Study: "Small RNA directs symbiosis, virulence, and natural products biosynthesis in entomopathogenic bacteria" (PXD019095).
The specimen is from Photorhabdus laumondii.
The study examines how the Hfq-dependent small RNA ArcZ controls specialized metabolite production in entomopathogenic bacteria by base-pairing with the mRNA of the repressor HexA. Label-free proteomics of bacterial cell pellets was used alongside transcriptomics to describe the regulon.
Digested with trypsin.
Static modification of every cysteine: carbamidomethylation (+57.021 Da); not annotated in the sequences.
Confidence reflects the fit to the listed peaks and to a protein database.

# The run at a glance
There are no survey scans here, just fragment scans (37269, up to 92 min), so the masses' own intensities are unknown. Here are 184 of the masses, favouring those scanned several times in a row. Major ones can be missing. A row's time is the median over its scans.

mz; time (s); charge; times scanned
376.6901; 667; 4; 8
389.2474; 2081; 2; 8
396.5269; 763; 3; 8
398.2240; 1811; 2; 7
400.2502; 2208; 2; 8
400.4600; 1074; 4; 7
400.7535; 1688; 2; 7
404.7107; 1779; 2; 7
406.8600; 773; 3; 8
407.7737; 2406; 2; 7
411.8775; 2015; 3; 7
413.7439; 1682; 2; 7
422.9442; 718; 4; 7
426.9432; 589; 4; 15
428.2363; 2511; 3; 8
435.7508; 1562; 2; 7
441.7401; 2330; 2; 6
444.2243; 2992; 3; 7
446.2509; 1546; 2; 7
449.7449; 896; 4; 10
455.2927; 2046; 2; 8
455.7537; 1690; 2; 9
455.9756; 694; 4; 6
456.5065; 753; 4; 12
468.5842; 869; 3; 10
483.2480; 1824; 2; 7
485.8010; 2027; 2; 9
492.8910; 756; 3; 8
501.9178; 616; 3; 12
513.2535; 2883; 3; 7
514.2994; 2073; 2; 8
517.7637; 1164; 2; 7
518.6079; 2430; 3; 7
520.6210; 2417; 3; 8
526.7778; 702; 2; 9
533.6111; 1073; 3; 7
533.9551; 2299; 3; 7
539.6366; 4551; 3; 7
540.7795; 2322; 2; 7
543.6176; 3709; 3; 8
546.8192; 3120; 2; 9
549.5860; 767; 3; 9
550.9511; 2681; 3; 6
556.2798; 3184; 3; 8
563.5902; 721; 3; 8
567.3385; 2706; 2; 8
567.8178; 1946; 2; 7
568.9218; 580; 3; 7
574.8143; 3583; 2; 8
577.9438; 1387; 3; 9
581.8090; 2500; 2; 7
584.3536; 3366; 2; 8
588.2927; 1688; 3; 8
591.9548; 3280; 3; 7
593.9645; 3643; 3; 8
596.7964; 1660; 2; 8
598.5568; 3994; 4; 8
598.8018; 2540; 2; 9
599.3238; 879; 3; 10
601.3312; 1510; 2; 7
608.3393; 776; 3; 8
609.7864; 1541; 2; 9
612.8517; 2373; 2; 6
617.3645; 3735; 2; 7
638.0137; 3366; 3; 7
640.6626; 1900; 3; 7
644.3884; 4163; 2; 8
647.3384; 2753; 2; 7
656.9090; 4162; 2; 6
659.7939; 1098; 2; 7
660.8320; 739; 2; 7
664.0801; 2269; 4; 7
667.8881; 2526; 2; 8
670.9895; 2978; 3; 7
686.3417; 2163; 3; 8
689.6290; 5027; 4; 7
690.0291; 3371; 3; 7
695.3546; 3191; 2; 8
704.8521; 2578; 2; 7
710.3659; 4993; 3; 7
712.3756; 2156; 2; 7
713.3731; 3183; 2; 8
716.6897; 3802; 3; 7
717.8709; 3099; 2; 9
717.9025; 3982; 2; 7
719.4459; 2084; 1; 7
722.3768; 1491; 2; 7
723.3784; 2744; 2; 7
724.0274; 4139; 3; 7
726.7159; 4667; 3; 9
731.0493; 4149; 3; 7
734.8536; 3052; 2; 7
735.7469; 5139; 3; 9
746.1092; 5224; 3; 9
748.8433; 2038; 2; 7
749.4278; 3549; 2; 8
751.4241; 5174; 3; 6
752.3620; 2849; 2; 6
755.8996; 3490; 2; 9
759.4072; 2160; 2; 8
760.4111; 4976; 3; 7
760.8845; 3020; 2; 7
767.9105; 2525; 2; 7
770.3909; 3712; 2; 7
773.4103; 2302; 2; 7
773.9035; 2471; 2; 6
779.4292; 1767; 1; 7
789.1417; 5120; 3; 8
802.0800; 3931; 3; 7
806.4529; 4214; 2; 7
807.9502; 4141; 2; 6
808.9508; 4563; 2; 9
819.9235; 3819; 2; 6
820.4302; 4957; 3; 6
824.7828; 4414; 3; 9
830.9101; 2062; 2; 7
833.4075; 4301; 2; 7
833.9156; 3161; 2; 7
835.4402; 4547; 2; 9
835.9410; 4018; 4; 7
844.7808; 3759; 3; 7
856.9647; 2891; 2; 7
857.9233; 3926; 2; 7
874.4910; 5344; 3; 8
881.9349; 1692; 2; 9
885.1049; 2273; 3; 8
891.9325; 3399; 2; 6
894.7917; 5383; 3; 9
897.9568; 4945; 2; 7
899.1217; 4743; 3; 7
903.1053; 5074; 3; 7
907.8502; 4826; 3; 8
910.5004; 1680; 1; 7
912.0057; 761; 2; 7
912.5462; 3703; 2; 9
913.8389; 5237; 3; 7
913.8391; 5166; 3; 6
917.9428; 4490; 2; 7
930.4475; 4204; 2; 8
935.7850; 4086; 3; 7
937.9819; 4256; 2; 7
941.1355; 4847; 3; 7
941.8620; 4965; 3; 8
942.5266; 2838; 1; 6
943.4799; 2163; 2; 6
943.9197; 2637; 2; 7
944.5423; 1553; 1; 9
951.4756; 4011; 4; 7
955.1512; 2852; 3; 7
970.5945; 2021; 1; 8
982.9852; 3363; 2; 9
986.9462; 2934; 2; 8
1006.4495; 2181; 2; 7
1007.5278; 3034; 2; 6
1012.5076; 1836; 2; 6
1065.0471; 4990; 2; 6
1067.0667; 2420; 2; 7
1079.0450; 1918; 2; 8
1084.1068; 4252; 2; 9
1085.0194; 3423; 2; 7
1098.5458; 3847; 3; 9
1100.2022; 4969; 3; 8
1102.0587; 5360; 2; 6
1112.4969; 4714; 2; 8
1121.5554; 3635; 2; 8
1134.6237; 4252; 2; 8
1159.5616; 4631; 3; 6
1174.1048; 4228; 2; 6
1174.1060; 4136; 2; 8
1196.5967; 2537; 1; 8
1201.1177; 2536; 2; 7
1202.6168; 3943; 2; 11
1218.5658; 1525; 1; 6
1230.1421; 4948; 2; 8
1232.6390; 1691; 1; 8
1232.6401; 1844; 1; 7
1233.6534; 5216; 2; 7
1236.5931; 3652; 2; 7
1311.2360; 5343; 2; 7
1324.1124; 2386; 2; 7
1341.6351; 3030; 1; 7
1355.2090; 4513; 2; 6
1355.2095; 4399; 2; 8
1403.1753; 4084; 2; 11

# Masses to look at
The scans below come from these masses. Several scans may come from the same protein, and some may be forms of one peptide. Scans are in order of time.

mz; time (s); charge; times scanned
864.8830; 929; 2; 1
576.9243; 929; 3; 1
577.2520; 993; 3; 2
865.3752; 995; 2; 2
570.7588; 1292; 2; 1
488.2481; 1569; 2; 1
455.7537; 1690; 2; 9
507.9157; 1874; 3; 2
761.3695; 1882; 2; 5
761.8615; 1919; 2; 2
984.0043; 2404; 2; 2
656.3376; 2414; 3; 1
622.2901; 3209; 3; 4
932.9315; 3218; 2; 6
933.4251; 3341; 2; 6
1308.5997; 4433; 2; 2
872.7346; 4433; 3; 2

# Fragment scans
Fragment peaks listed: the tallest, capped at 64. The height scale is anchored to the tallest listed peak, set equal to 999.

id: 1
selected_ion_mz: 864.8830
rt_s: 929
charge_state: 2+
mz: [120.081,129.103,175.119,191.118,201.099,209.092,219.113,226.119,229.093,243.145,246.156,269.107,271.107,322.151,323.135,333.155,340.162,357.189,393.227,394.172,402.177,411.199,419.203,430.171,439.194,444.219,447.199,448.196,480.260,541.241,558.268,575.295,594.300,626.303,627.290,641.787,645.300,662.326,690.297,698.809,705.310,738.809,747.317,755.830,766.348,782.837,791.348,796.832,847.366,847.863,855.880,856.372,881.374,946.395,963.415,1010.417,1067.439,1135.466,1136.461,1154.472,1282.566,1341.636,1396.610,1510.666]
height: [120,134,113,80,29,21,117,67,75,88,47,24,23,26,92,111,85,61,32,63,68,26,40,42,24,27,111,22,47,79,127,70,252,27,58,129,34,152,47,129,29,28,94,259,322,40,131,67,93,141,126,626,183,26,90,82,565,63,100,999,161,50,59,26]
Sequences that fit:
1. FANNKSGEDGDNSFAR, confident
Source protein: Porin OmpC (ompC, A0A6L9JEQ6)
Peaks accounted for:
- 120.081: imm(F)
- 175.119: y1
- 191.118: a2
- 201.099: internal-NN-CO
- 219.113: b2
- 229.093: internal-NN
- 243.145: internal-NK
- 246.156: y2
- 333.155: b3
- 357.189: internal-NNK
- 393.227: y3
- 419.203: a4
- 430.171: b4-NH3
- 444.219: internal-NNKS
- 447.199: b4
- 448.196: b4 isotope
- 480.260: y4
- 558.268: b5-NH3
- 575.295: b5
- 594.300: y5
- 641.787: y12++
- 645.300: b6-NH3
- 662.326: b6
- 690.297: y13-NH3++
- 698.809: y13++
- 747.317: y14-NH3++
- 755.830: y14++
- 766.348: y7
- 782.837: y15-NH3++
- 791.348: y15++
- 855.880: precursor-H2O++
- 856.372: precursor-NH3++
- 881.374: y8
- 946.395: b9-NH3
- 963.415: b9
- 1010.417: y9
- 1067.439: y10
- 1135.466: b11
- 1136.461: y11-H2O
- 1154.472: y11
- 1282.566: y12
- 1396.610: y13

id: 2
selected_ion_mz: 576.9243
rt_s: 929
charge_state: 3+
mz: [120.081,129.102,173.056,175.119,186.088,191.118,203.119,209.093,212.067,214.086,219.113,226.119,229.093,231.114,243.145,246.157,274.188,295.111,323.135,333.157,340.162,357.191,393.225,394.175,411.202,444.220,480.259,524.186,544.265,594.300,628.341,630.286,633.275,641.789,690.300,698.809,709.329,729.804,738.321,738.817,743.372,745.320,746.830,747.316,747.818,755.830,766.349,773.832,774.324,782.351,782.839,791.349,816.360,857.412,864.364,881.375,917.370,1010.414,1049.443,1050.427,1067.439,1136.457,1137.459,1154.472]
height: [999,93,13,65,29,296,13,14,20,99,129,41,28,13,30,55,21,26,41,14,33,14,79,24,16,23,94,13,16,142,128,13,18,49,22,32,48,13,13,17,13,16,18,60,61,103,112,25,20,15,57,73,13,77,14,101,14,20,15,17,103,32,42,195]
The same neutral mass as scan 1, at another charge and at about the same time. Recurring here: scan 1's y8, y9, y10, y11, y12++, y13++, y14++ and y15++.
Sequences that fit:
1. FANNKSGEDGDNSFAR, confident
Source protein: Porin OmpC (ompC, A0A6L9JEQ6)
Peaks accounted for:
- 120.081: imm(F)
- 173.056: internal-DG
- 175.119: y1
- 186.088: internal-AN
- 191.118: a2
- 219.113: b2
- 229.093: internal-NN
- 243.145: internal-NK
- 246.157: y2
- 333.157: b3
- 357.191: internal-NNK
- 393.225: y3
- 444.220: internal-NNKS
- 480.259: y4
- 594.300: y5
- 633.275: y12-NH3++
- 641.789: y12++
- 690.300: y13-NH3++
- 698.809: y13++
- 709.329: y6
- 746.830: y14-H2O++
- 747.316: y14-NH3++
- 747.818: y14-NH3++ isotope
- 755.830: y14++
- 766.349: y7
- 782.351: y15-H2O++
- 782.839: y15-NH3++
- 791.349: y15++
- 881.375: y8
- 1010.414: y9
- 1067.439: y10
- 1136.457: y11-H2O
- 1137.459: y11-H2O isotope
- 1154.472: y11

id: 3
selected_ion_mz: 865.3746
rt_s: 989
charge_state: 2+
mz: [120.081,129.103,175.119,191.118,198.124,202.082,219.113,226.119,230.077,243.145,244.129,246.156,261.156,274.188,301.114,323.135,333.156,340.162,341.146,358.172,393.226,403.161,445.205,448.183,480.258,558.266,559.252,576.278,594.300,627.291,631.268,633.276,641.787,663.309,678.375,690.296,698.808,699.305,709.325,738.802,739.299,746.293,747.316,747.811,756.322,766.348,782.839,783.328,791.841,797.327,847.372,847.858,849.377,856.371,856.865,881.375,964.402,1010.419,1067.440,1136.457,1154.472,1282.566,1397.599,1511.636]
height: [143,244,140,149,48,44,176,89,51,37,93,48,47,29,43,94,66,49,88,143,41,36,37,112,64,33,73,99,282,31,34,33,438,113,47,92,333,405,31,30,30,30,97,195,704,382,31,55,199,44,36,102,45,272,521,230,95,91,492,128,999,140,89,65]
Compared with scan 1, this peptide measures about 0.98 Da heavier. Shared peaks include scan 1's y5, y7, y8, y9, y10, y11, y12 and y12++. Shifted by that mass: that scan's b4 to 448.183, b5 to 576.278, b6 to 663.309, b9 to 964.402, b11 to 1136.457.
Sequences that fit:
1. FANN[Deamidated]KSGEDGDNSFAR, probable
Source protein: Porin OmpC (ompC, A0A6L9JEQ6)
Peaks accounted for:
- 120.081: imm(F)
- 175.119: y1
- 191.118: a2
- 202.082: internal-NS
- 219.113: b2
- 230.077: internal-NN[Deamidated]
- 244.129: internal-N[Deamidated]K
- 246.156: y2
- 301.114: internal-ANN[Deamidated]
- 333.156: b3
- 358.172: internal-NN[Deamidated]K
- 393.226: y3
- 445.205: internal-NN[Deamidated]KS
- 448.183: b4
- 480.258: y4
- 558.266: b5-H2O
- 559.252: b5-NH3
- 576.278: b5
- 594.300: y5
- 633.276: y12-NH3++
- 641.787: y12++
- 663.309: b6
- 690.296: y13-H2O++
- 699.305: y13++
- 709.325: y6
- 747.316: y14-H2O++
- 747.811: y14-NH3++
- 756.322: y14++
- 766.348: y7
- 782.839: y15-H2O++
- 783.328: y15-NH3++
- 791.841: y15++
- 849.377: b8
- 856.371: precursor-H2O++
- 856.865: precursor-NH3++
- 881.375: y8
- 964.402: b9
- 1010.419: y9
- 1067.440: y10
- 1136.457: b11
- 1154.472: y11
- 1282.566: y12
- 1397.599: y13
- 1511.636: y14

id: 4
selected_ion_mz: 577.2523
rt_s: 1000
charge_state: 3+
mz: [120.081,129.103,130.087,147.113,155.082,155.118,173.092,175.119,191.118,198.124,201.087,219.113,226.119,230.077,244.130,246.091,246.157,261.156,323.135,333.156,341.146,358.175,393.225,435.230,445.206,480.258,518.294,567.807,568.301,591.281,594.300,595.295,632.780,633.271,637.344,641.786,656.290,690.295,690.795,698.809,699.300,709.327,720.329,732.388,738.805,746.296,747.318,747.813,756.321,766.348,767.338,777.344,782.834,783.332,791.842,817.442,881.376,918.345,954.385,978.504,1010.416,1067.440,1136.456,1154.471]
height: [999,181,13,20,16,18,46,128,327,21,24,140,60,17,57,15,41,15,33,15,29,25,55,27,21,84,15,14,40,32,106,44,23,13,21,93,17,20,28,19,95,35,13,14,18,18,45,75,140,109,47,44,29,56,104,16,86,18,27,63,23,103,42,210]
The same neutral mass as scan 3, in a different charge state and at about the same time. The peaks in common include that scan's y8, y9, y10, y11, y12++, y13++, y14++ and y15++.
Sequences that fit:
1. FANN[Deamidated]KSGEDGDNSFAR, probable
2. FAN[Deamidated]NKSGEDGDNSFAR, unlikely
Source protein: Porin OmpC (ompC, A0A6L9JEQ6)
Peaks accounted for (best match):
- 120.081: imm(F)
- 175.119: y1
- 191.118: a2
- 219.113: b2
- 230.077: internal-NN[Deamidated]
- 244.130: internal-N[Deamidated]K
- 246.157: y2
- 333.156: b3
- 358.175: internal-NN[Deamidated]K
- 393.225: y3
- 445.206: internal-NN[Deamidated]KS
- 480.258: y4
- 594.300: y5
- 595.295: y5 isotope
- 632.780: y12-H2O++
- 633.271: y12-NH3++
- 641.786: y12++
- 690.295: y13-H2O++
- 690.795: y13-H2O++ isotope
- 699.300: y13++
- 709.327: y6
- 720.329: b7
- 747.318: y14-H2O++
- 747.813: y14-NH3++
- 756.321: y14++
- 766.348: y7
- 767.338: y7 isotope
- 782.834: y15-H2O++
- 783.332: y15-NH3++
- 791.842: y15++
- 881.376: y8
- 1010.416: y9
- 1067.440: y10
- 1136.456: b11
- 1154.471: y11

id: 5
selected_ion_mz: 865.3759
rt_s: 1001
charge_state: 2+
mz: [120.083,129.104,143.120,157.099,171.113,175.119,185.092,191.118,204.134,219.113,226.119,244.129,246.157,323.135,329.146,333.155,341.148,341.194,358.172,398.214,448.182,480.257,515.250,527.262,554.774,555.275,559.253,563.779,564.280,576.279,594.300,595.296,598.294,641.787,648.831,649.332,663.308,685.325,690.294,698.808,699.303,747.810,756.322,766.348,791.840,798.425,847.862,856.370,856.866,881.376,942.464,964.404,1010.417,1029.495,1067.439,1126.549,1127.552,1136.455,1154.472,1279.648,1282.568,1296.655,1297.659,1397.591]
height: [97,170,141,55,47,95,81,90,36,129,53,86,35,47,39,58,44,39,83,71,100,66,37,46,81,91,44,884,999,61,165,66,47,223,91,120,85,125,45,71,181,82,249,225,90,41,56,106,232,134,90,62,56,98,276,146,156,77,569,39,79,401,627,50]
The same neutral mass as scan 4, at another charge and at about the same time. The peaks in common include that scan's y8, y9, y10, y11, y12++, y13++, y14++ and y15++.
Sequences that fit:
1. FANN[Deamidated]KSGEDGDNSFAR, probable
Source protein: Porin OmpC (ompC, A0A6L9JEQ6)
Peaks accounted for:
- 120.083: imm(F)
- 175.119: y1
- 191.118: a2
- 219.113: b2
- 244.129: internal-N[Deamidated]K
- 246.157: y2
- 333.155: b3
- 358.172: internal-NN[Deamidated]K
- 448.182: b4
- 480.257: y4
- 559.253: b5-NH3
- 576.279: b5
- 594.300: y5
- 595.296: y5 isotope
- 641.787: y12++
- 663.308: b6
- 690.294: y13-H2O++
- 699.303: y13++
- 747.810: y14-NH3++
- 756.322: y14++
- 766.348: y7
- 791.840: y15++
- 856.370: precursor-H2O++
- 856.866: precursor-NH3++
- 881.376: y8
- 964.404: b9
- 1010.417: y9
- 1067.439: y10
- 1136.455: b11
- 1154.472: y11
- 1282.568: y12
- 1397.591: y13

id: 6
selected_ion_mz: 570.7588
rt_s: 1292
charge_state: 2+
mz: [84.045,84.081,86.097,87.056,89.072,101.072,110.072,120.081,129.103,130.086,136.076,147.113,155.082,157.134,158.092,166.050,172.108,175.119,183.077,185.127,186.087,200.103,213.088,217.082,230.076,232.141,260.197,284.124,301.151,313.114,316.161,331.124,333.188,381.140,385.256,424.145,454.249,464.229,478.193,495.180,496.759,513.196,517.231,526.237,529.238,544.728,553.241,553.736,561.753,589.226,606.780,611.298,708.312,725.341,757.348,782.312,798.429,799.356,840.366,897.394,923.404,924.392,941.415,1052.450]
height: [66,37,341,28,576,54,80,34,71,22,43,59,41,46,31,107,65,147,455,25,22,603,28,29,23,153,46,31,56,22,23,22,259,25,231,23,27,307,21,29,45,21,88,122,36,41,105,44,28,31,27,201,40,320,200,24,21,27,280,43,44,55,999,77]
Sequences that fit:
1. AQTDNFMTGR, confident
Source protein: Porin OmpC (ompC, A0A6L9JEQ6)
Peaks accounted for:
- 84.045: imm(Q-NH3)
- 87.056: imm(N)
- 101.072: imm(Q)
- 120.081: imm(F)
- 158.092: y1-NH3
- 172.108: a2
- 175.119: y1
- 183.077: b2-NH3
- 200.103: b2
- 217.082: internal-TD
- 230.076: internal-DN
- 232.141: y2
- 284.124: b3-NH3
- 301.151: b3
- 313.114: internal-TDN-H2O
- 316.161: y3-NH3
- 331.124: internal-TDN
- 333.188: y3
- 464.229: y4
- 478.193: internal-TDNF
- 513.196: b5-NH3
- 526.237: y9-H2O++
- 561.753: precursor-H2O++
- 611.298: y5
- 708.312: y6-NH3
- 725.341: y6
- 840.366: y7
- 923.404: y8-H2O
- 924.392: y8-NH3
- 941.415: y8
- 1052.450: y9-NH3

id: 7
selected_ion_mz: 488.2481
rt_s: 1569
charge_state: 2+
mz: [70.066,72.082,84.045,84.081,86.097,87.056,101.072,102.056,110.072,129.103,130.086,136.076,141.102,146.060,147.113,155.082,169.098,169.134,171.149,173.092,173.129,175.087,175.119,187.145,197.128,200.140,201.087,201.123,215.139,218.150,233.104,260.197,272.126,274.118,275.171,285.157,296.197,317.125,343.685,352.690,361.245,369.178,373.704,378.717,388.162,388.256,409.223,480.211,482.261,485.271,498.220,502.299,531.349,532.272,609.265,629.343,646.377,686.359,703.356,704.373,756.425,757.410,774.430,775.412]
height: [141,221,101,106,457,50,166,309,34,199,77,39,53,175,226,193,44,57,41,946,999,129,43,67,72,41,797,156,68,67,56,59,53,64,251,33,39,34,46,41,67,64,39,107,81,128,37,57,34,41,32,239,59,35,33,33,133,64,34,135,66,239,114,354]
Sequences that fit:
1. AESWNIGAK, confident
Source protein: Porin OmpC (ompC, A0A6L9JEQ6)
Peaks accounted for:
- 84.045: imm(E-H2O)
- 84.081: imm(K-NH3)
- 86.097: imm(L/I)
- 87.056: imm(N)
- 102.056: imm(E)
- 129.103: y1-H2O
- 130.086: y1-NH3
- 147.113: y1
- 173.092: a2
- 200.140: y2-H2O
- 201.087: b2
- 201.123: y2-NH3
- 218.150: y2
- 274.118: internal-SW
- 275.171: y3
- 285.157: internal-NIG
- 388.162: internal-SWN
- 388.256: y4
- 485.271: y5-NH3
- 502.299: y5
- 775.412: y7

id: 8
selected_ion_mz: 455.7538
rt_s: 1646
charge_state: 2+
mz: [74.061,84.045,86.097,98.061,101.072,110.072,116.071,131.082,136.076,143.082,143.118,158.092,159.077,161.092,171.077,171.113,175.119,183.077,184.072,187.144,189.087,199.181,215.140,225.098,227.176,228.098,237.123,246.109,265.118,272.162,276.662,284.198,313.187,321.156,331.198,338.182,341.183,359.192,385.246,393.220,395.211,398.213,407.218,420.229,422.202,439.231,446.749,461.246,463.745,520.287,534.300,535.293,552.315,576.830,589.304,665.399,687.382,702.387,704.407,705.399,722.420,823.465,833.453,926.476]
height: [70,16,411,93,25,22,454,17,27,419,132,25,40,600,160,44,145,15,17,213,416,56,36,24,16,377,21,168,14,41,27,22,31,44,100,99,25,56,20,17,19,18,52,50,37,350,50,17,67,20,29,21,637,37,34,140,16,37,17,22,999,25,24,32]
Sequences that fit:
1. STGLLTYR, confident
Source protein: Porin OmpC (ompC, A0A6L9JEQ6)
Peaks accounted for:
- 74.061: imm(T)
- 86.097: imm(L/I)
- 131.082: internal-TG-CO
- 136.076: imm(Y)
- 143.118: internal-GL-CO
- 158.092: y1-NH3
- 159.077: internal-TG
- 161.092: a2
- 171.077: b2-H2O
- 171.113: internal-GL
- 175.119: y1
- 187.144: internal-LT-CO
- 189.087: b2
- 199.181: internal-LL-CO
- 215.140: internal-LT
- 227.176: internal-LL
- 228.098: b3-H2O
- 237.123: internal-TY-CO
- 246.109: b3
- 265.118: internal-TY
- 272.162: internal-TGL
- 276.662: y4++
- 284.198: internal-GLL
- 321.156: y2-NH3
- 331.198: a4
- 338.182: y2
- 341.183: b4-H2O
- 359.192: b4
- 385.246: internal-TGLL
- 422.202: y3-NH3
- 439.231: y3
- 446.749: precursor-H2O++
- 534.300: y4-H2O
- 535.293: y4-NH3
- 552.315: y4
- 665.399: y5
- 704.407: y6-H2O
- 705.399: y6-NH3
- 722.420: y6
- 823.465: y7

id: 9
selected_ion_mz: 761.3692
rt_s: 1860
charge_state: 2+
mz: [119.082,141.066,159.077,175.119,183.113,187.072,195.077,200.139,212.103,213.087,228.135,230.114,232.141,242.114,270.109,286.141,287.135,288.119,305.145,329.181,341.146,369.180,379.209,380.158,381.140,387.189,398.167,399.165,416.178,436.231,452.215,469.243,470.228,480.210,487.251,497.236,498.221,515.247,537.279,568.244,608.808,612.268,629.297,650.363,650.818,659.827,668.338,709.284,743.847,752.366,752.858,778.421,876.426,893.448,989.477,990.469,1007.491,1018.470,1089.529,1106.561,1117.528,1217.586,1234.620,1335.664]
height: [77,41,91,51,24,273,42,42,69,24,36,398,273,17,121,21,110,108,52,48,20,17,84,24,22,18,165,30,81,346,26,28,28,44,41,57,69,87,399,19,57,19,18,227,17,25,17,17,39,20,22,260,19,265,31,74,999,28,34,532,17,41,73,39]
Sequences that fit:
1. GETQVNDQLTGFGR, confident
Source protein: Porin OmpC (ompC, A0A6L9JEQ6)
Peaks accounted for:
- 159.077: a2
- 175.119: y1
- 187.072: b2
- 200.139: internal-QV-CO
- 212.103: internal-TQ-H2O
- 228.135: internal-QV
- 230.114: internal-TQ
- 232.141: y2
- 270.109: b3-H2O
- 288.119: b3
- 329.181: internal-TQV
- 379.209: y3
- 398.167: b4-H2O
- 399.165: b4-H2O isotope
- 416.178: b4
- 436.231: y4
- 487.251: a5
- 497.236: b5-H2O
- 498.221: b5-NH3
- 515.247: b5
- 537.279: y5
- 608.808: y11-H2O++
- 612.268: b6-NH3
- 650.363: y6
- 659.827: y12-NH3++
- 668.338: y12++
- 752.366: precursor-H2O++
- 752.858: precursor-NH3++
- 778.421: y7
- 876.426: y8-NH3
- 893.448: y8
- 989.477: y9-H2O
- 990.469: y9-NH3
- 1007.491: y9
- 1089.529: y10-NH3
- 1106.561: y10
- 1217.586: y11-NH3
- 1234.620: y11
- 1335.664: y12

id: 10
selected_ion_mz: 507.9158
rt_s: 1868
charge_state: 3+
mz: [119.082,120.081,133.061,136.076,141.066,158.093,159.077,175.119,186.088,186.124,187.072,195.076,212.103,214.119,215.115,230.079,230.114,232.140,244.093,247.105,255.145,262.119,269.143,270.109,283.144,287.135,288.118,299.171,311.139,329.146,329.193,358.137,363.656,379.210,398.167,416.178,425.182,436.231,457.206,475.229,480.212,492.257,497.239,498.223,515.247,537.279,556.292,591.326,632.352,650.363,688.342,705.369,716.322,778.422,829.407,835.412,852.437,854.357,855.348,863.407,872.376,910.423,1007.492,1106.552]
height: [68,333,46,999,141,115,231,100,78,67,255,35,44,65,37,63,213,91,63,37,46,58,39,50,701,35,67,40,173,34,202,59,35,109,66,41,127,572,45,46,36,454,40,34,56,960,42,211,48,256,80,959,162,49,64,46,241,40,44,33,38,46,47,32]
The same neutral mass as scan 9, at another charge and at about the same time. The peaks in common include that scan's y2, y3, y4, y5, y6, y7, y9 and y10.
Sequences that fit:
1. GETQVNDQLTGFGR, confident
Source protein: Porin OmpC (ompC, A0A6L9JEQ6)
Peaks accounted for:
- 120.081: imm(F)
- 158.093: y1-NH3
- 159.077: a2
- 175.119: y1
- 187.072: b2
- 215.115: y2-NH3
- 232.140: y2
- 262.119: internal-GFG
- 269.143: y5++
- 270.109: b3-H2O
- 288.118: b3
- 329.146: internal-VND
- 358.137: internal-NDQ
- 379.210: y3
- 398.167: b4-H2O
- 416.178: b4
- 436.231: y4
- 457.206: internal-QVND
- 497.239: b5-H2O
- 498.223: b5-NH3
- 515.247: b5
- 537.279: y5
- 632.352: y6-H2O
- 650.363: y6
- 778.422: y7
- 854.357: b8-H2O
- 855.348: b8-NH3
- 872.376: b8
- 1007.492: y9
- 1106.552: y10

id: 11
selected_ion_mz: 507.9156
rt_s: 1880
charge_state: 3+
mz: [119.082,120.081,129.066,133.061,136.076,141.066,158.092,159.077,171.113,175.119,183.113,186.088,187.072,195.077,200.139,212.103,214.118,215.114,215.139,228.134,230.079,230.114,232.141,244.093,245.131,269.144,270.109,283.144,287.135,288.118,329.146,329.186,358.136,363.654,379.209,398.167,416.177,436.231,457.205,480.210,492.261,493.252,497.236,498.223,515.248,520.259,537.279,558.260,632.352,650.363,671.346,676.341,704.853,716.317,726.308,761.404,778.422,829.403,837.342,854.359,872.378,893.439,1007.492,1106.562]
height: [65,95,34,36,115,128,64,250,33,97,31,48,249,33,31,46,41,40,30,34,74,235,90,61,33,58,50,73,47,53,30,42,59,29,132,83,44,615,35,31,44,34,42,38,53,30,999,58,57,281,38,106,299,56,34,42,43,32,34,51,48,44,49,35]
The same precursor as scan 10 and at about the same time. The peaks in common include that scan's y3, y4, y5, y5++, y6, y7, y9 and y10.
Sequences that fit:
1. GETQVNDQLTGFGR, confident
Source protein: Porin OmpC (ompC, A0A6L9JEQ6)
Peaks accounted for:
- 120.081: imm(F)
- 158.092: y1-NH3
- 159.077: a2
- 175.119: y1
- 187.072: b2
- 200.139: internal-QV-CO
- 212.103: internal-TQ-H2O
- 214.118: internal-VN
- 215.114: y2-NH3
- 215.139: internal-LT
- 228.134: internal-QV
- 230.079: internal-ND
- 230.114: internal-TQ
- 232.141: y2
- 244.093: internal-DQ
- 269.144: y5++
- 270.109: b3-H2O
- 288.118: b3
- 329.146: internal-VND
- 329.186: internal-TQV
- 358.136: internal-NDQ
- 379.209: y3
- 398.167: b4-H2O
- 416.177: b4
- 436.231: y4
- 457.205: internal-QVND
- 497.236: b5-H2O
- 498.223: b5-NH3
- 515.248: b5
- 537.279: y5
- 632.352: y6-H2O
- 650.363: y6
- 726.308: b7-H2O
- 778.422: y7
- 854.359: b8-H2O
- 872.378: b8
- 1007.492: y9
- 1106.562: y10

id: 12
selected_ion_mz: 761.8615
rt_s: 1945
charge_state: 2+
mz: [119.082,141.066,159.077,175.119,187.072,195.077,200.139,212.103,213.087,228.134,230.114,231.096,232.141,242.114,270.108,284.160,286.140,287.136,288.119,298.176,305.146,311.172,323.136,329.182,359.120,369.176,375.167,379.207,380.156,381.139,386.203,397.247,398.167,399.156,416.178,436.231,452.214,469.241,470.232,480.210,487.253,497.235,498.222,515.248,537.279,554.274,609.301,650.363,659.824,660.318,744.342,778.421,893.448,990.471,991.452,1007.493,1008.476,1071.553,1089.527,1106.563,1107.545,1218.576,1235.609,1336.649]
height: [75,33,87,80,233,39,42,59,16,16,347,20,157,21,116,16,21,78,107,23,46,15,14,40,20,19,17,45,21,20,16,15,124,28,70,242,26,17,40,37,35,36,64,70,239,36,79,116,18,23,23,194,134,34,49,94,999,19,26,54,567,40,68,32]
Against scan 10, this peptide measures about 0.98 Da heavier. The peaks in common include scan 10's b5, y1, y2, y3, y4, y5, y6 and y7. Moved by the same mass: scan 10's y9 to 1008.476, y10 to 1107.545.
Sequences that fit:
1. GETQVN[Deamidated]DQLTGFGR, confident
Source protein: Porin OmpC (ompC, A0A6L9JEQ6)
Peaks accounted for:
- 159.077: a2
- 175.119: y1
- 187.072: b2
- 200.139: internal-QV-CO
- 212.103: internal-TQ-H2O
- 213.087: internal-ET-H2O
- 228.134: internal-QV
- 230.114: internal-TQ
- 231.096: internal-ET
- 232.141: y2
- 270.108: b3-H2O
- 288.119: b3
- 311.172: internal-TQV-H2O
- 329.182: internal-TQV
- 359.120: internal-N[Deamidated]DQ
- 379.207: y3
- 398.167: b4-H2O
- 399.156: b4-NH3
- 416.178: b4
- 436.231: y4
- 487.253: a5
- 497.235: b5-H2O
- 498.222: b5-NH3
- 515.248: b5
- 537.279: y5
- 554.274: y10++
- 609.301: y11-H2O++
- 650.363: y6
- 659.824: y12-H2O++
- 660.318: y12-NH3++
- 778.421: y7
- 893.448: y8
- 990.471: y9-H2O
- 991.452: y9-NH3
- 1008.476: y9
- 1089.527: y10-H2O
- 1107.545: y10
- 1218.576: y11-NH3
- 1235.609: y11
- 1336.649: y12

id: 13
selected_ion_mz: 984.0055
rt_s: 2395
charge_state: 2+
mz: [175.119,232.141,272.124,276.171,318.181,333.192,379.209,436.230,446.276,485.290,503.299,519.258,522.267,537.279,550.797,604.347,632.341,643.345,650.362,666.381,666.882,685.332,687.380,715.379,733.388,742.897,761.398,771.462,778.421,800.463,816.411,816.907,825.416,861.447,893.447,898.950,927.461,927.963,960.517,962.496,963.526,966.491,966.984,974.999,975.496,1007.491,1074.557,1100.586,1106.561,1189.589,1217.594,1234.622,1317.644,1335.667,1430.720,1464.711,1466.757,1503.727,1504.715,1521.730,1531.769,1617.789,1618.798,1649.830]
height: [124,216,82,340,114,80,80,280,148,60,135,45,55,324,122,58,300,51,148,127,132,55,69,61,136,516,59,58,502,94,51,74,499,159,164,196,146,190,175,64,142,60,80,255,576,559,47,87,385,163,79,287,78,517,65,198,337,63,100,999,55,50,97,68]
Against scan 10, the neutral mass is about 445.27 Da heavier. Shared peaks include scan 10's y2, y3, y4, y5, y6, y7, y9 and y10. Moved by the same mass: scan 10's b2 to 632.341 (b6 here), b3 to 733.388 (b7 here), b4 to 861.447 (b8 here), b5 to 960.517 (b9 here), b8 to 1317.644 (b12 here).
Sequences that fit:
1. LGFKGETQVNDQLTGFGR, confident
Source protein: Porin OmpC (ompC, A0A6L9JEQ6)
Peaks accounted for:
- 175.119: y1
- 232.141: y2
- 276.171: internal-FK
- 318.181: b3
- 333.192: internal-GFK
- 379.209: y3
- 436.230: y4
- 446.276: b4
- 485.290: b5-H2O
- 503.299: b5
- 537.279: y5
- 604.347: a6
- 632.341: b6
- 650.362: y6
- 715.379: b7-H2O
- 733.388: b7
- 778.421: y7
- 816.411: y15-H2O++
- 816.907: y15-NH3++
- 825.416: y15++
- 861.447: b8
- 893.447: y8
- 898.950: y16++
- 927.461: y17++
- 927.963: y17++ isotope
- 960.517: b9
- 974.999: precursor-H2O++
- 975.496: precursor-NH3++
- 1007.491: y9
- 1074.557: b10
- 1106.561: y10
- 1189.589: b11
- 1217.594: y11-NH3
- 1234.622: y11
- 1317.644: b12
- 1335.667: y12
- 1430.720: b13
- 1464.711: y13
- 1503.727: y14-H2O
- 1504.715: y14-NH3
- 1521.730: y14
- 1531.769: b14
- 1649.830: y15

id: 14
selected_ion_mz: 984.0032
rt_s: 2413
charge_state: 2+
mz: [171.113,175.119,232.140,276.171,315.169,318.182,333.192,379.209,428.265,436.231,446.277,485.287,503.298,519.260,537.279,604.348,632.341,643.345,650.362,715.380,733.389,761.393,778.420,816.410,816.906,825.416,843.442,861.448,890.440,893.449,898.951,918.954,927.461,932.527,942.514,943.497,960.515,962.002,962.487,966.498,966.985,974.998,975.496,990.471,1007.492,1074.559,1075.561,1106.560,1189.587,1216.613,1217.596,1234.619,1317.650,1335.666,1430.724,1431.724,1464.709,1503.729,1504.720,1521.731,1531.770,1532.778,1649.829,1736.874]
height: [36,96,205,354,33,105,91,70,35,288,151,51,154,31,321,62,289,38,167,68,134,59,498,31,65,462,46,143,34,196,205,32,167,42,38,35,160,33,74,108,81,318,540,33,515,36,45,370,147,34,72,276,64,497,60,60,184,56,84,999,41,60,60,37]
The same precursor as scan 13 and at about the same time. Shared peaks include scan 13's y11, y12, y13, y14, y15, y15++, y16++ and y17++.
Sequences that fit:
1. LGFKGETQVNDQLTGFGR, confident
Source protein: Porin OmpC (ompC, A0A6L9JEQ6)
Peaks accounted for:
- 171.113: b2
- 175.119: y1
- 232.140: y2
- 276.171: internal-FK
- 315.169: internal-KGE
- 318.182: b3
- 333.192: internal-GFK
- 379.209: y3
- 428.265: b4-H2O
- 436.231: y4
- 446.277: b4
- 485.287: b5-H2O
- 503.298: b5
- 537.279: y5
- 604.348: a6
- 632.341: b6
- 650.362: y6
- 715.380: b7-H2O
- 733.389: b7
- 778.420: y7
- 816.410: y15-H2O++
- 816.906: y15-NH3++
- 825.416: y15++
- 843.442: b8-H2O
- 861.448: b8
- 890.440: y16-NH3++
- 893.449: y8
- 898.951: y16++
- 918.954: y17-NH3++
- 927.461: y17++
- 932.527: a9
- 942.514: b9-H2O
- 943.497: b9-NH3
- 960.515: b9
- 974.998: precursor-H2O++
- 975.496: precursor-NH3++
- 990.471: y9-NH3
- 1007.492: y9
- 1074.559: b10
- 1075.561: b10 isotope
- 1106.560: y10
- 1189.587: b11
- 1216.613: y11-H2O
- 1217.596: y11-NH3
- 1234.619: y11
- 1317.650: b12
- 1335.666: y12
- 1430.724: b13
- 1431.724: b13 isotope
- 1464.709: y13
- 1503.729: y14-H2O
- 1504.720: y14-H2O isotope
- 1521.731: y14
- 1531.770: b14
- 1532.778: b14 isotope
- 1649.829: y15

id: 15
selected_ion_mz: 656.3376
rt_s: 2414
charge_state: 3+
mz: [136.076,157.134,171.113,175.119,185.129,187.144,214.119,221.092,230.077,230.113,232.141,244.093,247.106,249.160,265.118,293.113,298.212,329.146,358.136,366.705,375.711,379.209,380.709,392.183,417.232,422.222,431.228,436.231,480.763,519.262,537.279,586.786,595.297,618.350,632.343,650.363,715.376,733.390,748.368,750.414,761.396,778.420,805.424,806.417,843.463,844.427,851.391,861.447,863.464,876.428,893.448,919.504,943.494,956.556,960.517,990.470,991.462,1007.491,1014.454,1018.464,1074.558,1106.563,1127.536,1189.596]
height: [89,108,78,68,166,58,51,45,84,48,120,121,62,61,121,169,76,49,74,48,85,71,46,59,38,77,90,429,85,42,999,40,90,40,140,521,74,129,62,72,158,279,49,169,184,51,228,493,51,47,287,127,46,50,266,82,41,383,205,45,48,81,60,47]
Same neutral mass as scan 14, at another charge and at about the same time. Shared peaks include scan 14's y3, y4, y5, y6, y7, y8, y9 and y10.
Sequences that fit:
1. LGFKGETQVNDQLTGFGR, confident
Source protein: Porin OmpC (ompC, A0A6L9JEQ6)
Peaks accounted for:
- 171.113: b2
- 175.119: y1
- 214.119: internal-VN
- 230.077: internal-ND
- 230.113: internal-TQ
- 232.141: y2
- 244.093: internal-DQ
- 329.146: internal-VND
- 358.136: internal-NDQ
- 379.209: y3
- 380.709: y7-H2O++
- 422.222: b8-H2O++
- 431.228: b8++
- 436.231: y4
- 480.763: b9++
- 519.262: y5-H2O
- 537.279: y5
- 586.786: b11-NH3++
- 595.297: b11++
- 632.343: b6
- 650.363: y6
- 715.376: b7-H2O
- 733.390: b7
- 778.420: y7
- 844.427: b8-NH3
- 861.447: b8
- 876.428: y8-NH3
- 893.448: y8
- 943.494: b9-NH3
- 960.517: b9
- 990.470: y9-NH3
- 991.462: y9-NH3 isotope
- 1007.491: y9
- 1074.558: b10
- 1106.563: y10
- 1189.596: b11

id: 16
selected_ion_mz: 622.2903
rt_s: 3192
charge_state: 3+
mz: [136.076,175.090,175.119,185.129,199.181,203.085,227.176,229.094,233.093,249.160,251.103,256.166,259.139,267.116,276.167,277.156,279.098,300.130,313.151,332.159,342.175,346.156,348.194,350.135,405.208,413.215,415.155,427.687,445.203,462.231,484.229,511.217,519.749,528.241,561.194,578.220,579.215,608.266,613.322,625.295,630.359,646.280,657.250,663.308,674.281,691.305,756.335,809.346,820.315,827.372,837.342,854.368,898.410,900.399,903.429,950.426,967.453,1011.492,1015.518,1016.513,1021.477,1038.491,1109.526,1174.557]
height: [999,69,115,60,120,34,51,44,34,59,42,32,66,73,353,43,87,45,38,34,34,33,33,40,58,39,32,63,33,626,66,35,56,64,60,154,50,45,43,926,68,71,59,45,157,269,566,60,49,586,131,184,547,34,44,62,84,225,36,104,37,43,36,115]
Sequences that fit:
1. YDANNIYLAAMYGETR, confident
Source protein: Porin OmpC (ompC, A0A6L9JEQ6)
Peaks accounted for:
- 136.076: imm(Y)
- 175.090: internal-AM-CO
- 175.119: y1
- 185.129: internal-LA
- 203.085: internal-AM
- 229.094: internal-NN
- 249.160: internal-IY-CO
- 251.103: a2
- 256.166: internal-LAA
- 259.139: y2-NH3
- 276.167: y2
- 277.156: internal-IY
- 279.098: b2
- 300.130: internal-ANN
- 313.151: y5++
- 342.175: internal-NNI
- 348.194: internal-YLA
- 350.135: b3
- 405.208: y3
- 413.215: internal-ANNI
- 415.155: internal-DANN
- 445.203: y4-NH3
- 462.231: y4
- 561.194: b5-NH3
- 578.220: b5
- 579.215: b5 isotope
- 608.266: y5-NH3
- 625.295: y5
- 663.308: a6
- 674.281: b6-NH3
- 691.305: b6
- 756.335: y6
- 827.372: y7
- 837.342: b7-NH3
- 854.368: b7
- 898.410: y8
- 950.426: b8-NH3
- 967.453: b8
- 1011.492: y9
- 1038.491: b9
- 1109.526: b10
- 1174.557: y10

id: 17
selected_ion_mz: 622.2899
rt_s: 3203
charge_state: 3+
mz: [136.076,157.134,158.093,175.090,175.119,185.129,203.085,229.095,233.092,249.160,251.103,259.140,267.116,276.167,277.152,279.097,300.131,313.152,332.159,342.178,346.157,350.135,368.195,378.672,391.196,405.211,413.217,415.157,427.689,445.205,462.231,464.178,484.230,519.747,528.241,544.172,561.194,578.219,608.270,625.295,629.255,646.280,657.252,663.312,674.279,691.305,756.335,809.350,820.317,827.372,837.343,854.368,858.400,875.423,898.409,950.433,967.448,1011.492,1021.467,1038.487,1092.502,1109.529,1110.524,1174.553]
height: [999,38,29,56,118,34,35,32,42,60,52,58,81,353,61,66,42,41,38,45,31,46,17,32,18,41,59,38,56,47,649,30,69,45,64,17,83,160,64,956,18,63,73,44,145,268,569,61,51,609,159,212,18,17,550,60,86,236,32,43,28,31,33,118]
The same precursor as scan 16 and at about the same time. The peaks in common include scan 16's y4, y5, y5++, y6, y7, y8, y9 and y10.
Sequences that fit:
1. YDANNIYLAAMYGETR, confident
Source protein: Porin OmpC (ompC, A0A6L9JEQ6)
Peaks accounted for:
- 136.076: imm(Y)
- 157.134: internal-LA-CO
- 158.093: y1-NH3
- 175.090: internal-AM-CO
- 175.119: y1
- 185.129: internal-LA
- 203.085: internal-AM
- 229.095: internal-NN
- 249.160: internal-IY-CO
- 251.103: a2
- 259.140: y2-NH3
- 276.167: y2
- 277.152: internal-IY
- 279.097: b2
- 300.131: internal-ANN
- 313.152: y5++
- 342.178: internal-NNI
- 350.135: b3
- 378.672: y6++
- 391.196: internal-NIY
- 405.211: y3
- 413.217: internal-ANNI
- 415.157: internal-DANN
- 445.205: y4-NH3
- 462.231: y4
- 464.178: b4
- 561.194: b5-NH3
- 578.219: b5
- 608.270: y5-NH3
- 625.295: y5
- 663.312: a6
- 674.279: b6-NH3
- 691.305: b6
- 756.335: y6
- 827.372: y7
- 837.343: b7-NH3
- 854.368: b7
- 898.409: y8
- 950.433: b8-NH3
- 967.448: b8
- 1011.492: y9
- 1021.467: b9-NH3
- 1038.487: b9
- 1092.502: b10-NH3
- 1109.529: b10
- 1110.524: b10 isotope
- 1174.553: y10

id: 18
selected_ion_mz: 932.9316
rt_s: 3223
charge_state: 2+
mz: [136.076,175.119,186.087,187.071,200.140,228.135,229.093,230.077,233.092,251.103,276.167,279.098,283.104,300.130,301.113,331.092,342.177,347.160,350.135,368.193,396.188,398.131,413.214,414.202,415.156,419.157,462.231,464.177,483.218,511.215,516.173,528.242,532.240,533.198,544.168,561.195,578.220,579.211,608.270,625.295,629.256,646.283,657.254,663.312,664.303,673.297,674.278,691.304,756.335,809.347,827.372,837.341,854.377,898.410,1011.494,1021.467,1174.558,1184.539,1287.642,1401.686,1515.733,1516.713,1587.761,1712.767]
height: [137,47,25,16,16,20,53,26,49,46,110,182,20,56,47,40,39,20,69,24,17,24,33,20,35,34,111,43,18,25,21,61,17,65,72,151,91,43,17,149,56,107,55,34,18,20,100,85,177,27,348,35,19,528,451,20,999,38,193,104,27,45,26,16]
Same neutral mass as scan 16, in a different charge state. Shared peaks include that scan's y2, y4, y5, y6, y7, y8, y9 and y10.
Sequences that fit:
1. YDANNIYLAAMYGETR, confident
Source protein: Porin OmpC (ompC, A0A6L9JEQ6)
Peaks accounted for:
- 136.076: imm(Y)
- 175.119: y1
- 186.087: internal-AN
- 187.071: internal-DA
- 200.140: internal-NI-CO
- 228.135: internal-NI
- 229.093: internal-NN
- 251.103: a2
- 276.167: y2
- 279.098: b2
- 300.130: internal-ANN
- 301.113: internal-DAN
- 342.177: internal-NNI
- 350.135: b3
- 413.214: internal-ANNI
- 415.156: internal-DANN
- 462.231: y4
- 464.177: b4
- 561.195: b5-NH3
- 578.220: b5
- 608.270: y5-NH3
- 625.295: y5
- 663.312: a6
- 673.297: b6-H2O
- 674.278: b6-NH3
- 691.304: b6
- 756.335: y6
- 827.372: y7
- 837.341: b7-NH3
- 854.377: b7
- 898.410: y8
- 1011.494: y9
- 1021.467: b9-NH3
- 1174.558: y10
- 1287.642: y11
- 1401.686: y12
- 1515.733: y13
- 1516.713: y13 isotope

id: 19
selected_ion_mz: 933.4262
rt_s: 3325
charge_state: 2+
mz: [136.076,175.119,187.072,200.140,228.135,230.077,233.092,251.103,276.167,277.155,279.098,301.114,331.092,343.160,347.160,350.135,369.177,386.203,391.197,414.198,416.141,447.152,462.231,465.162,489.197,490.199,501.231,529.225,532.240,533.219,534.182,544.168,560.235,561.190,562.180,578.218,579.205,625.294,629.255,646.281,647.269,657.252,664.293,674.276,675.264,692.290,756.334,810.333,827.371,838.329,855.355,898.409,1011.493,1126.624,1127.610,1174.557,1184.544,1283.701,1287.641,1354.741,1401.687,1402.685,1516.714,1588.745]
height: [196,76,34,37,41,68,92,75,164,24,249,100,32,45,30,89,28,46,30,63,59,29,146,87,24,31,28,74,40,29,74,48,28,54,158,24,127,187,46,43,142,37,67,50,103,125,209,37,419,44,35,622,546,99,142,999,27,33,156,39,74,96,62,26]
Relative to scan 16, this peptide measures about 0.99 Da heavier. The peaks in common include that scan's y2, y4, y5, y6, y7, y8, y9 and y10. Moved by the same mass: that scan's b5 to 579.205, b6 to 692.290, b7 to 855.355.
Sequences that fit:
1. YDAN[Deamidated]NIYLAAMYGETR, probable
Source protein: Porin OmpC (ompC, A0A6L9JEQ6)
Peaks accounted for:
- 136.076: imm(Y)
- 175.119: y1
- 187.072: internal-DA
- 200.140: internal-NI-CO
- 228.135: internal-NI
- 230.077: internal-N[Deamidated]N
- 251.103: a2
- 276.167: y2
- 277.155: internal-IY
- 279.098: b2
- 301.114: internal-AN[Deamidated]N
- 343.160: internal-N[Deamidated]NI
- 350.135: b3
- 391.197: internal-NIY
- 414.198: internal-AN[Deamidated]NI
- 416.141: internal-DAN[Deamidated]N
- 447.152: b4-H2O
- 462.231: y4
- 465.162: b4
- 561.190: b5-H2O
- 562.180: b5-NH3
- 579.205: b5
- 625.294: y5
- 664.293: a6
- 674.276: b6-H2O
- 675.264: b6-NH3
- 692.290: b6
- 756.334: y6
- 827.371: y7
- 838.329: b7-NH3
- 855.355: b7
- 898.409: y8
- 1011.493: y9
- 1174.557: y10
- 1287.641: y11
- 1401.687: y12
- 1402.685: y12 isotope
- 1516.714: y13

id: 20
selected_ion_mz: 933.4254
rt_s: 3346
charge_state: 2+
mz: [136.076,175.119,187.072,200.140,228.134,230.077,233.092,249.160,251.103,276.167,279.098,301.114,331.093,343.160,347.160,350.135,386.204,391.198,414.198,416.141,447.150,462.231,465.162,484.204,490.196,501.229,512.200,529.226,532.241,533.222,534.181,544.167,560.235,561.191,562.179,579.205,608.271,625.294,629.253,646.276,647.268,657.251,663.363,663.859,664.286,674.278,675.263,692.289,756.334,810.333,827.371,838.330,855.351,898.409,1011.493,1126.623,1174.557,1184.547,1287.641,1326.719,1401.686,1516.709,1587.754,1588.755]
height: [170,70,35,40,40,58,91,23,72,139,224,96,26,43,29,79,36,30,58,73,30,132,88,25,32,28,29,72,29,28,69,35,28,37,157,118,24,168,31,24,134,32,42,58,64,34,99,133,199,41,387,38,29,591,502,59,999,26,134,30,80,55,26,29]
Same precursor as scan 19 and at about the same time. Shared peaks include scan 19's y6, y7, y8, y9, y10, y11, y12 and y13.
Sequences that fit:
1. YDAN[Deamidated]NIYLAAMYGETR, confident
Source protein: Porin OmpC (ompC, A0A6L9JEQ6)
Peaks accounted for:
- 136.076: imm(Y)
- 175.119: y1
- 187.072: internal-DA
- 200.140: internal-NI-CO
- 228.134: internal-NI
- 230.077: internal-N[Deamidated]N
- 251.103: a2
- 276.167: y2
- 279.098: b2
- 301.114: internal-AN[Deamidated]N
- 343.160: internal-N[Deamidated]NI
- 350.135: b3
- 391.198: internal-NIY
- 414.198: internal-AN[Deamidated]NI
- 416.141: internal-DAN[Deamidated]N
- 447.150: b4-H2O
- 462.231: y4
- 465.162: b4
- 561.191: b5-H2O
- 562.179: b5-NH3
- 579.205: b5
- 608.271: y5-NH3
- 625.294: y5
- 664.286: a6
- 674.278: b6-H2O
- 675.263: b6-NH3
- 692.289: b6
- 756.334: y6
- 827.371: y7
- 838.330: b7-NH3
- 855.351: b7
- 898.409: y8
- 1011.493: y9
- 1174.557: y10
- 1287.641: y11
- 1401.686: y12
- 1516.709: y13
- 1587.754: y14
- 1588.755: y14 isotope

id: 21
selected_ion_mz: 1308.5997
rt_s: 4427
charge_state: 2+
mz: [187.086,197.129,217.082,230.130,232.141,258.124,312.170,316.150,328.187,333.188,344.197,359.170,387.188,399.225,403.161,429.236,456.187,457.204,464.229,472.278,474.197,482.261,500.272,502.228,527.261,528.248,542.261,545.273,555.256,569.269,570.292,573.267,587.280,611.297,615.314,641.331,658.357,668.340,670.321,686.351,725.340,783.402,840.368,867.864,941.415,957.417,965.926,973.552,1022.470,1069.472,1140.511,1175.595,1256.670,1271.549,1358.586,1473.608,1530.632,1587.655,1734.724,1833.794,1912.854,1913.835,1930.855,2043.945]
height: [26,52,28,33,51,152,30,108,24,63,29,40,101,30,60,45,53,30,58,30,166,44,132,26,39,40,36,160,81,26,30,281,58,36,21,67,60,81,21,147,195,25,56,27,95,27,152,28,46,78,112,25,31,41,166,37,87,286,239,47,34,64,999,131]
Against scan 6, this peptide measures about 1475.68 Da heavier. Shared peaks include scan 6's y2, y3, y4, y5, y6, y7 and y8.
Sequences that fit:
1. AWTDVLPVFGGDSMAQTDNFMTGR, confident
Source protein: Porin OmpC (ompC, A0A6L9JEQ6)
Peaks accounted for:
- 197.129: internal-PV
- 217.082: internal-TD
- 230.130: a2
- 232.141: y2
- 258.124: b2
- 316.150: internal-TDV
- 328.187: internal-DVL
- 333.188: y3
- 344.197: internal-PVF
- 359.170: b3
- 403.161: internal-WTD
- 429.236: internal-TDVL
- 456.187: b4-H2O
- 464.229: y4
- 474.197: b4
- 502.228: internal-WTDV
- 545.273: a5
- 555.256: b5-H2O
- 573.267: b5
- 611.297: y5
- 658.357: a6
- 668.340: b6-H2O
- 686.351: b6
- 725.340: y6
- 783.402: b7
- 840.368: y7
- 867.864: y16++
- 941.415: y8
- 957.417: y18-NH3++
- 965.926: y18++
- 1022.470: y19++
- 1069.472: y9
- 1140.511: y10
- 1271.549: y11
- 1358.586: y12
- 1473.608: y13
- 1530.632: y14
- 1587.655: y15
- 1734.724: y16
- 1833.794: y17
- 1930.855: y18
- 2043.945: y19

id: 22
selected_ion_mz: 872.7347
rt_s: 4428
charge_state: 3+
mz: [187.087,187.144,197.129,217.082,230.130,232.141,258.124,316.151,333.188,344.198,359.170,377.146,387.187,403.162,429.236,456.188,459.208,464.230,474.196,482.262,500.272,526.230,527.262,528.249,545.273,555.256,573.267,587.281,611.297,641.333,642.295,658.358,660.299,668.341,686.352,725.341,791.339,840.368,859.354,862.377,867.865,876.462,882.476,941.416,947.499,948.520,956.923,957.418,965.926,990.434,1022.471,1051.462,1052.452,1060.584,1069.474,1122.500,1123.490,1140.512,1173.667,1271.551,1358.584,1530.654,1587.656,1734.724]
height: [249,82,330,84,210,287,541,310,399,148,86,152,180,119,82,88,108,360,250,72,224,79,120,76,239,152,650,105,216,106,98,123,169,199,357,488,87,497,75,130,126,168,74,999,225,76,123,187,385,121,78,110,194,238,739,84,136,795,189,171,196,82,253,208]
Same neutral mass as scan 21, at another charge and at about the same time. Shared peaks include scan 21's y10, y11, y12, y15, y16, y16++, y18++ and y19++.
Sequences that fit:
1. AWTDVLPVFGGDSMAQTDNFMTGR, confident
Source protein: Porin OmpC (ompC, A0A6L9JEQ6)
Peaks accounted for:
- 197.129: internal-PV
- 217.082: internal-TD
- 230.130: a2
- 232.141: y2
- 258.124: b2
- 316.151: internal-TDV
- 333.188: y3
- 344.198: internal-PVF
- 359.170: b3
- 377.146: internal-DNF
- 403.162: internal-WTD
- 429.236: internal-TDVL
- 456.188: b4-H2O
- 464.230: y4
- 474.196: b4
- 526.230: y9-H2O++
- 545.273: a5
- 555.256: b5-H2O
- 573.267: b5
- 611.297: y5
- 658.358: a6
- 668.341: b6-H2O
- 686.352: b6
- 725.341: y6
- 840.368: y7
- 859.354: y16-NH3++
- 867.865: y16++
- 882.476: b8
- 941.416: y8
- 956.923: y18-H2O++
- 957.418: y18-NH3++
- 965.926: y18++
- 1022.471: y19++
- 1051.462: y9-H2O
- 1052.452: y9-NH3
- 1069.474: y9
- 1122.500: y10-H2O
- 1123.490: y10-NH3
- 1140.512: y10
- 1271.551: y11
- 1358.584: y12
- 1587.656: y15
- 1734.724: y16

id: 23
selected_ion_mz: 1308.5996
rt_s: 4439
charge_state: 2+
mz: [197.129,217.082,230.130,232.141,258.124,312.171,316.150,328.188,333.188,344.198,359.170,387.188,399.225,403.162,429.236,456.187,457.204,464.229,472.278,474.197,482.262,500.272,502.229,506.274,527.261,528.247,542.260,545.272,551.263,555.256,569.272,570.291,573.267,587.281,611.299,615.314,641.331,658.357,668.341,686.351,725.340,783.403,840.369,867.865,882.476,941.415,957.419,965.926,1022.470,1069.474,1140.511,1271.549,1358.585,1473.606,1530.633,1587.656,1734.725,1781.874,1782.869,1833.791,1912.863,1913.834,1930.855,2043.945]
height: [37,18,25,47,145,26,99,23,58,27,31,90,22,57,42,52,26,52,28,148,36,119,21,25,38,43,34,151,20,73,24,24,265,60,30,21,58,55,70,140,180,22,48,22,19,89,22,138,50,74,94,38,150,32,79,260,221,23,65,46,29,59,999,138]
Same precursor as scan 21 and at about the same time. Shared peaks include that scan's y15, y16, y16++, y17, y18, y18++, y19 and y19++.
Sequences that fit:
1. AWTDVLPVFGGDSMAQTDNFMTGR, confident
Source protein: Porin OmpC (ompC, A0A6L9JEQ6)
Peaks accounted for:
- 197.129: internal-PV
- 217.082: internal-TD
- 230.130: a2
- 232.141: y2
- 258.124: b2
- 316.150: internal-TDV
- 328.188: internal-DVL
- 333.188: y3
- 344.198: internal-PVF
- 359.170: b3
- 403.162: internal-WTD
- 429.236: internal-TDVL
- 456.187: b4-H2O
- 464.229: y4
- 474.197: b4
- 502.229: internal-WTDV
- 545.272: a5
- 555.256: b5-H2O
- 573.267: b5
- 611.299: y5
- 658.357: a6
- 668.341: b6-H2O
- 686.351: b6
- 725.340: y6
- 783.403: b7
- 840.369: y7
- 867.865: y16++
- 882.476: b8
- 941.415: y8
- 957.419: y18-NH3++
- 965.926: y18++
- 1022.470: y19++
- 1069.474: y9
- 1140.511: y10
- 1271.549: y11
- 1358.585: y12
- 1473.606: y13
- 1530.633: y14
- 1587.656: y15
- 1734.725: y16
- 1833.791: y17
- 1913.834: y18-NH3
- 1930.855: y18
- 2043.945: y19

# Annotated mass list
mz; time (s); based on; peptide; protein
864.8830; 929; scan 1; FANNKSGEDGDNSFAR; ompC
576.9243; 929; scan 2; FANNKSGEDGDNSFAR; ompC
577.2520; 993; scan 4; FANN[Deamidated]KSGEDGDNSFAR (site uncertain); ompC
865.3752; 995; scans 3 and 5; FANN[Deamidated]KSGEDGDNSFAR; ompC
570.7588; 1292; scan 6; AQTDNFMTGR; ompC
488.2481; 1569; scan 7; AESWNIGAK; ompC
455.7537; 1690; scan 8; STGLLTYR; ompC
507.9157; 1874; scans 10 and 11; GETQVNDQLTGFGR; ompC
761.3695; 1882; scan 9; GETQVNDQLTGFGR; ompC
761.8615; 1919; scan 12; GETQVN[Deamidated]DQLTGFGR; ompC
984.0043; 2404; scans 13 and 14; LGFKGETQVNDQLTGFGR; ompC
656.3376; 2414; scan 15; LGFKGETQVNDQLTGFGR; ompC
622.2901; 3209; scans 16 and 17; YDANNIYLAAMYGETR; ompC
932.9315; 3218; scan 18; YDANNIYLAAMYGETR; ompC
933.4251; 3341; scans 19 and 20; YDAN[Deamidated]NIYLAAMYGETR; ompC
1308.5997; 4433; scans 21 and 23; AWTDVLPVFGGDSMAQTDNFMTGR; ompC
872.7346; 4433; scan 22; AWTDVLPVFGGDSMAQTDNFMTGR; ompC

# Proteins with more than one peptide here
- Scans 1, 2, 3, 4, 5, 6, 7, 8, 9, 10, 11, 12, 13, 14, 15, 16, 17, 18, 19, 20, 21, 22 and 23: 8 peptides of Porin OmpC (ompC, A0A6L9JEQ6). These scans cover residues 44-77, 125-156 and 248-272 of its 387 residues.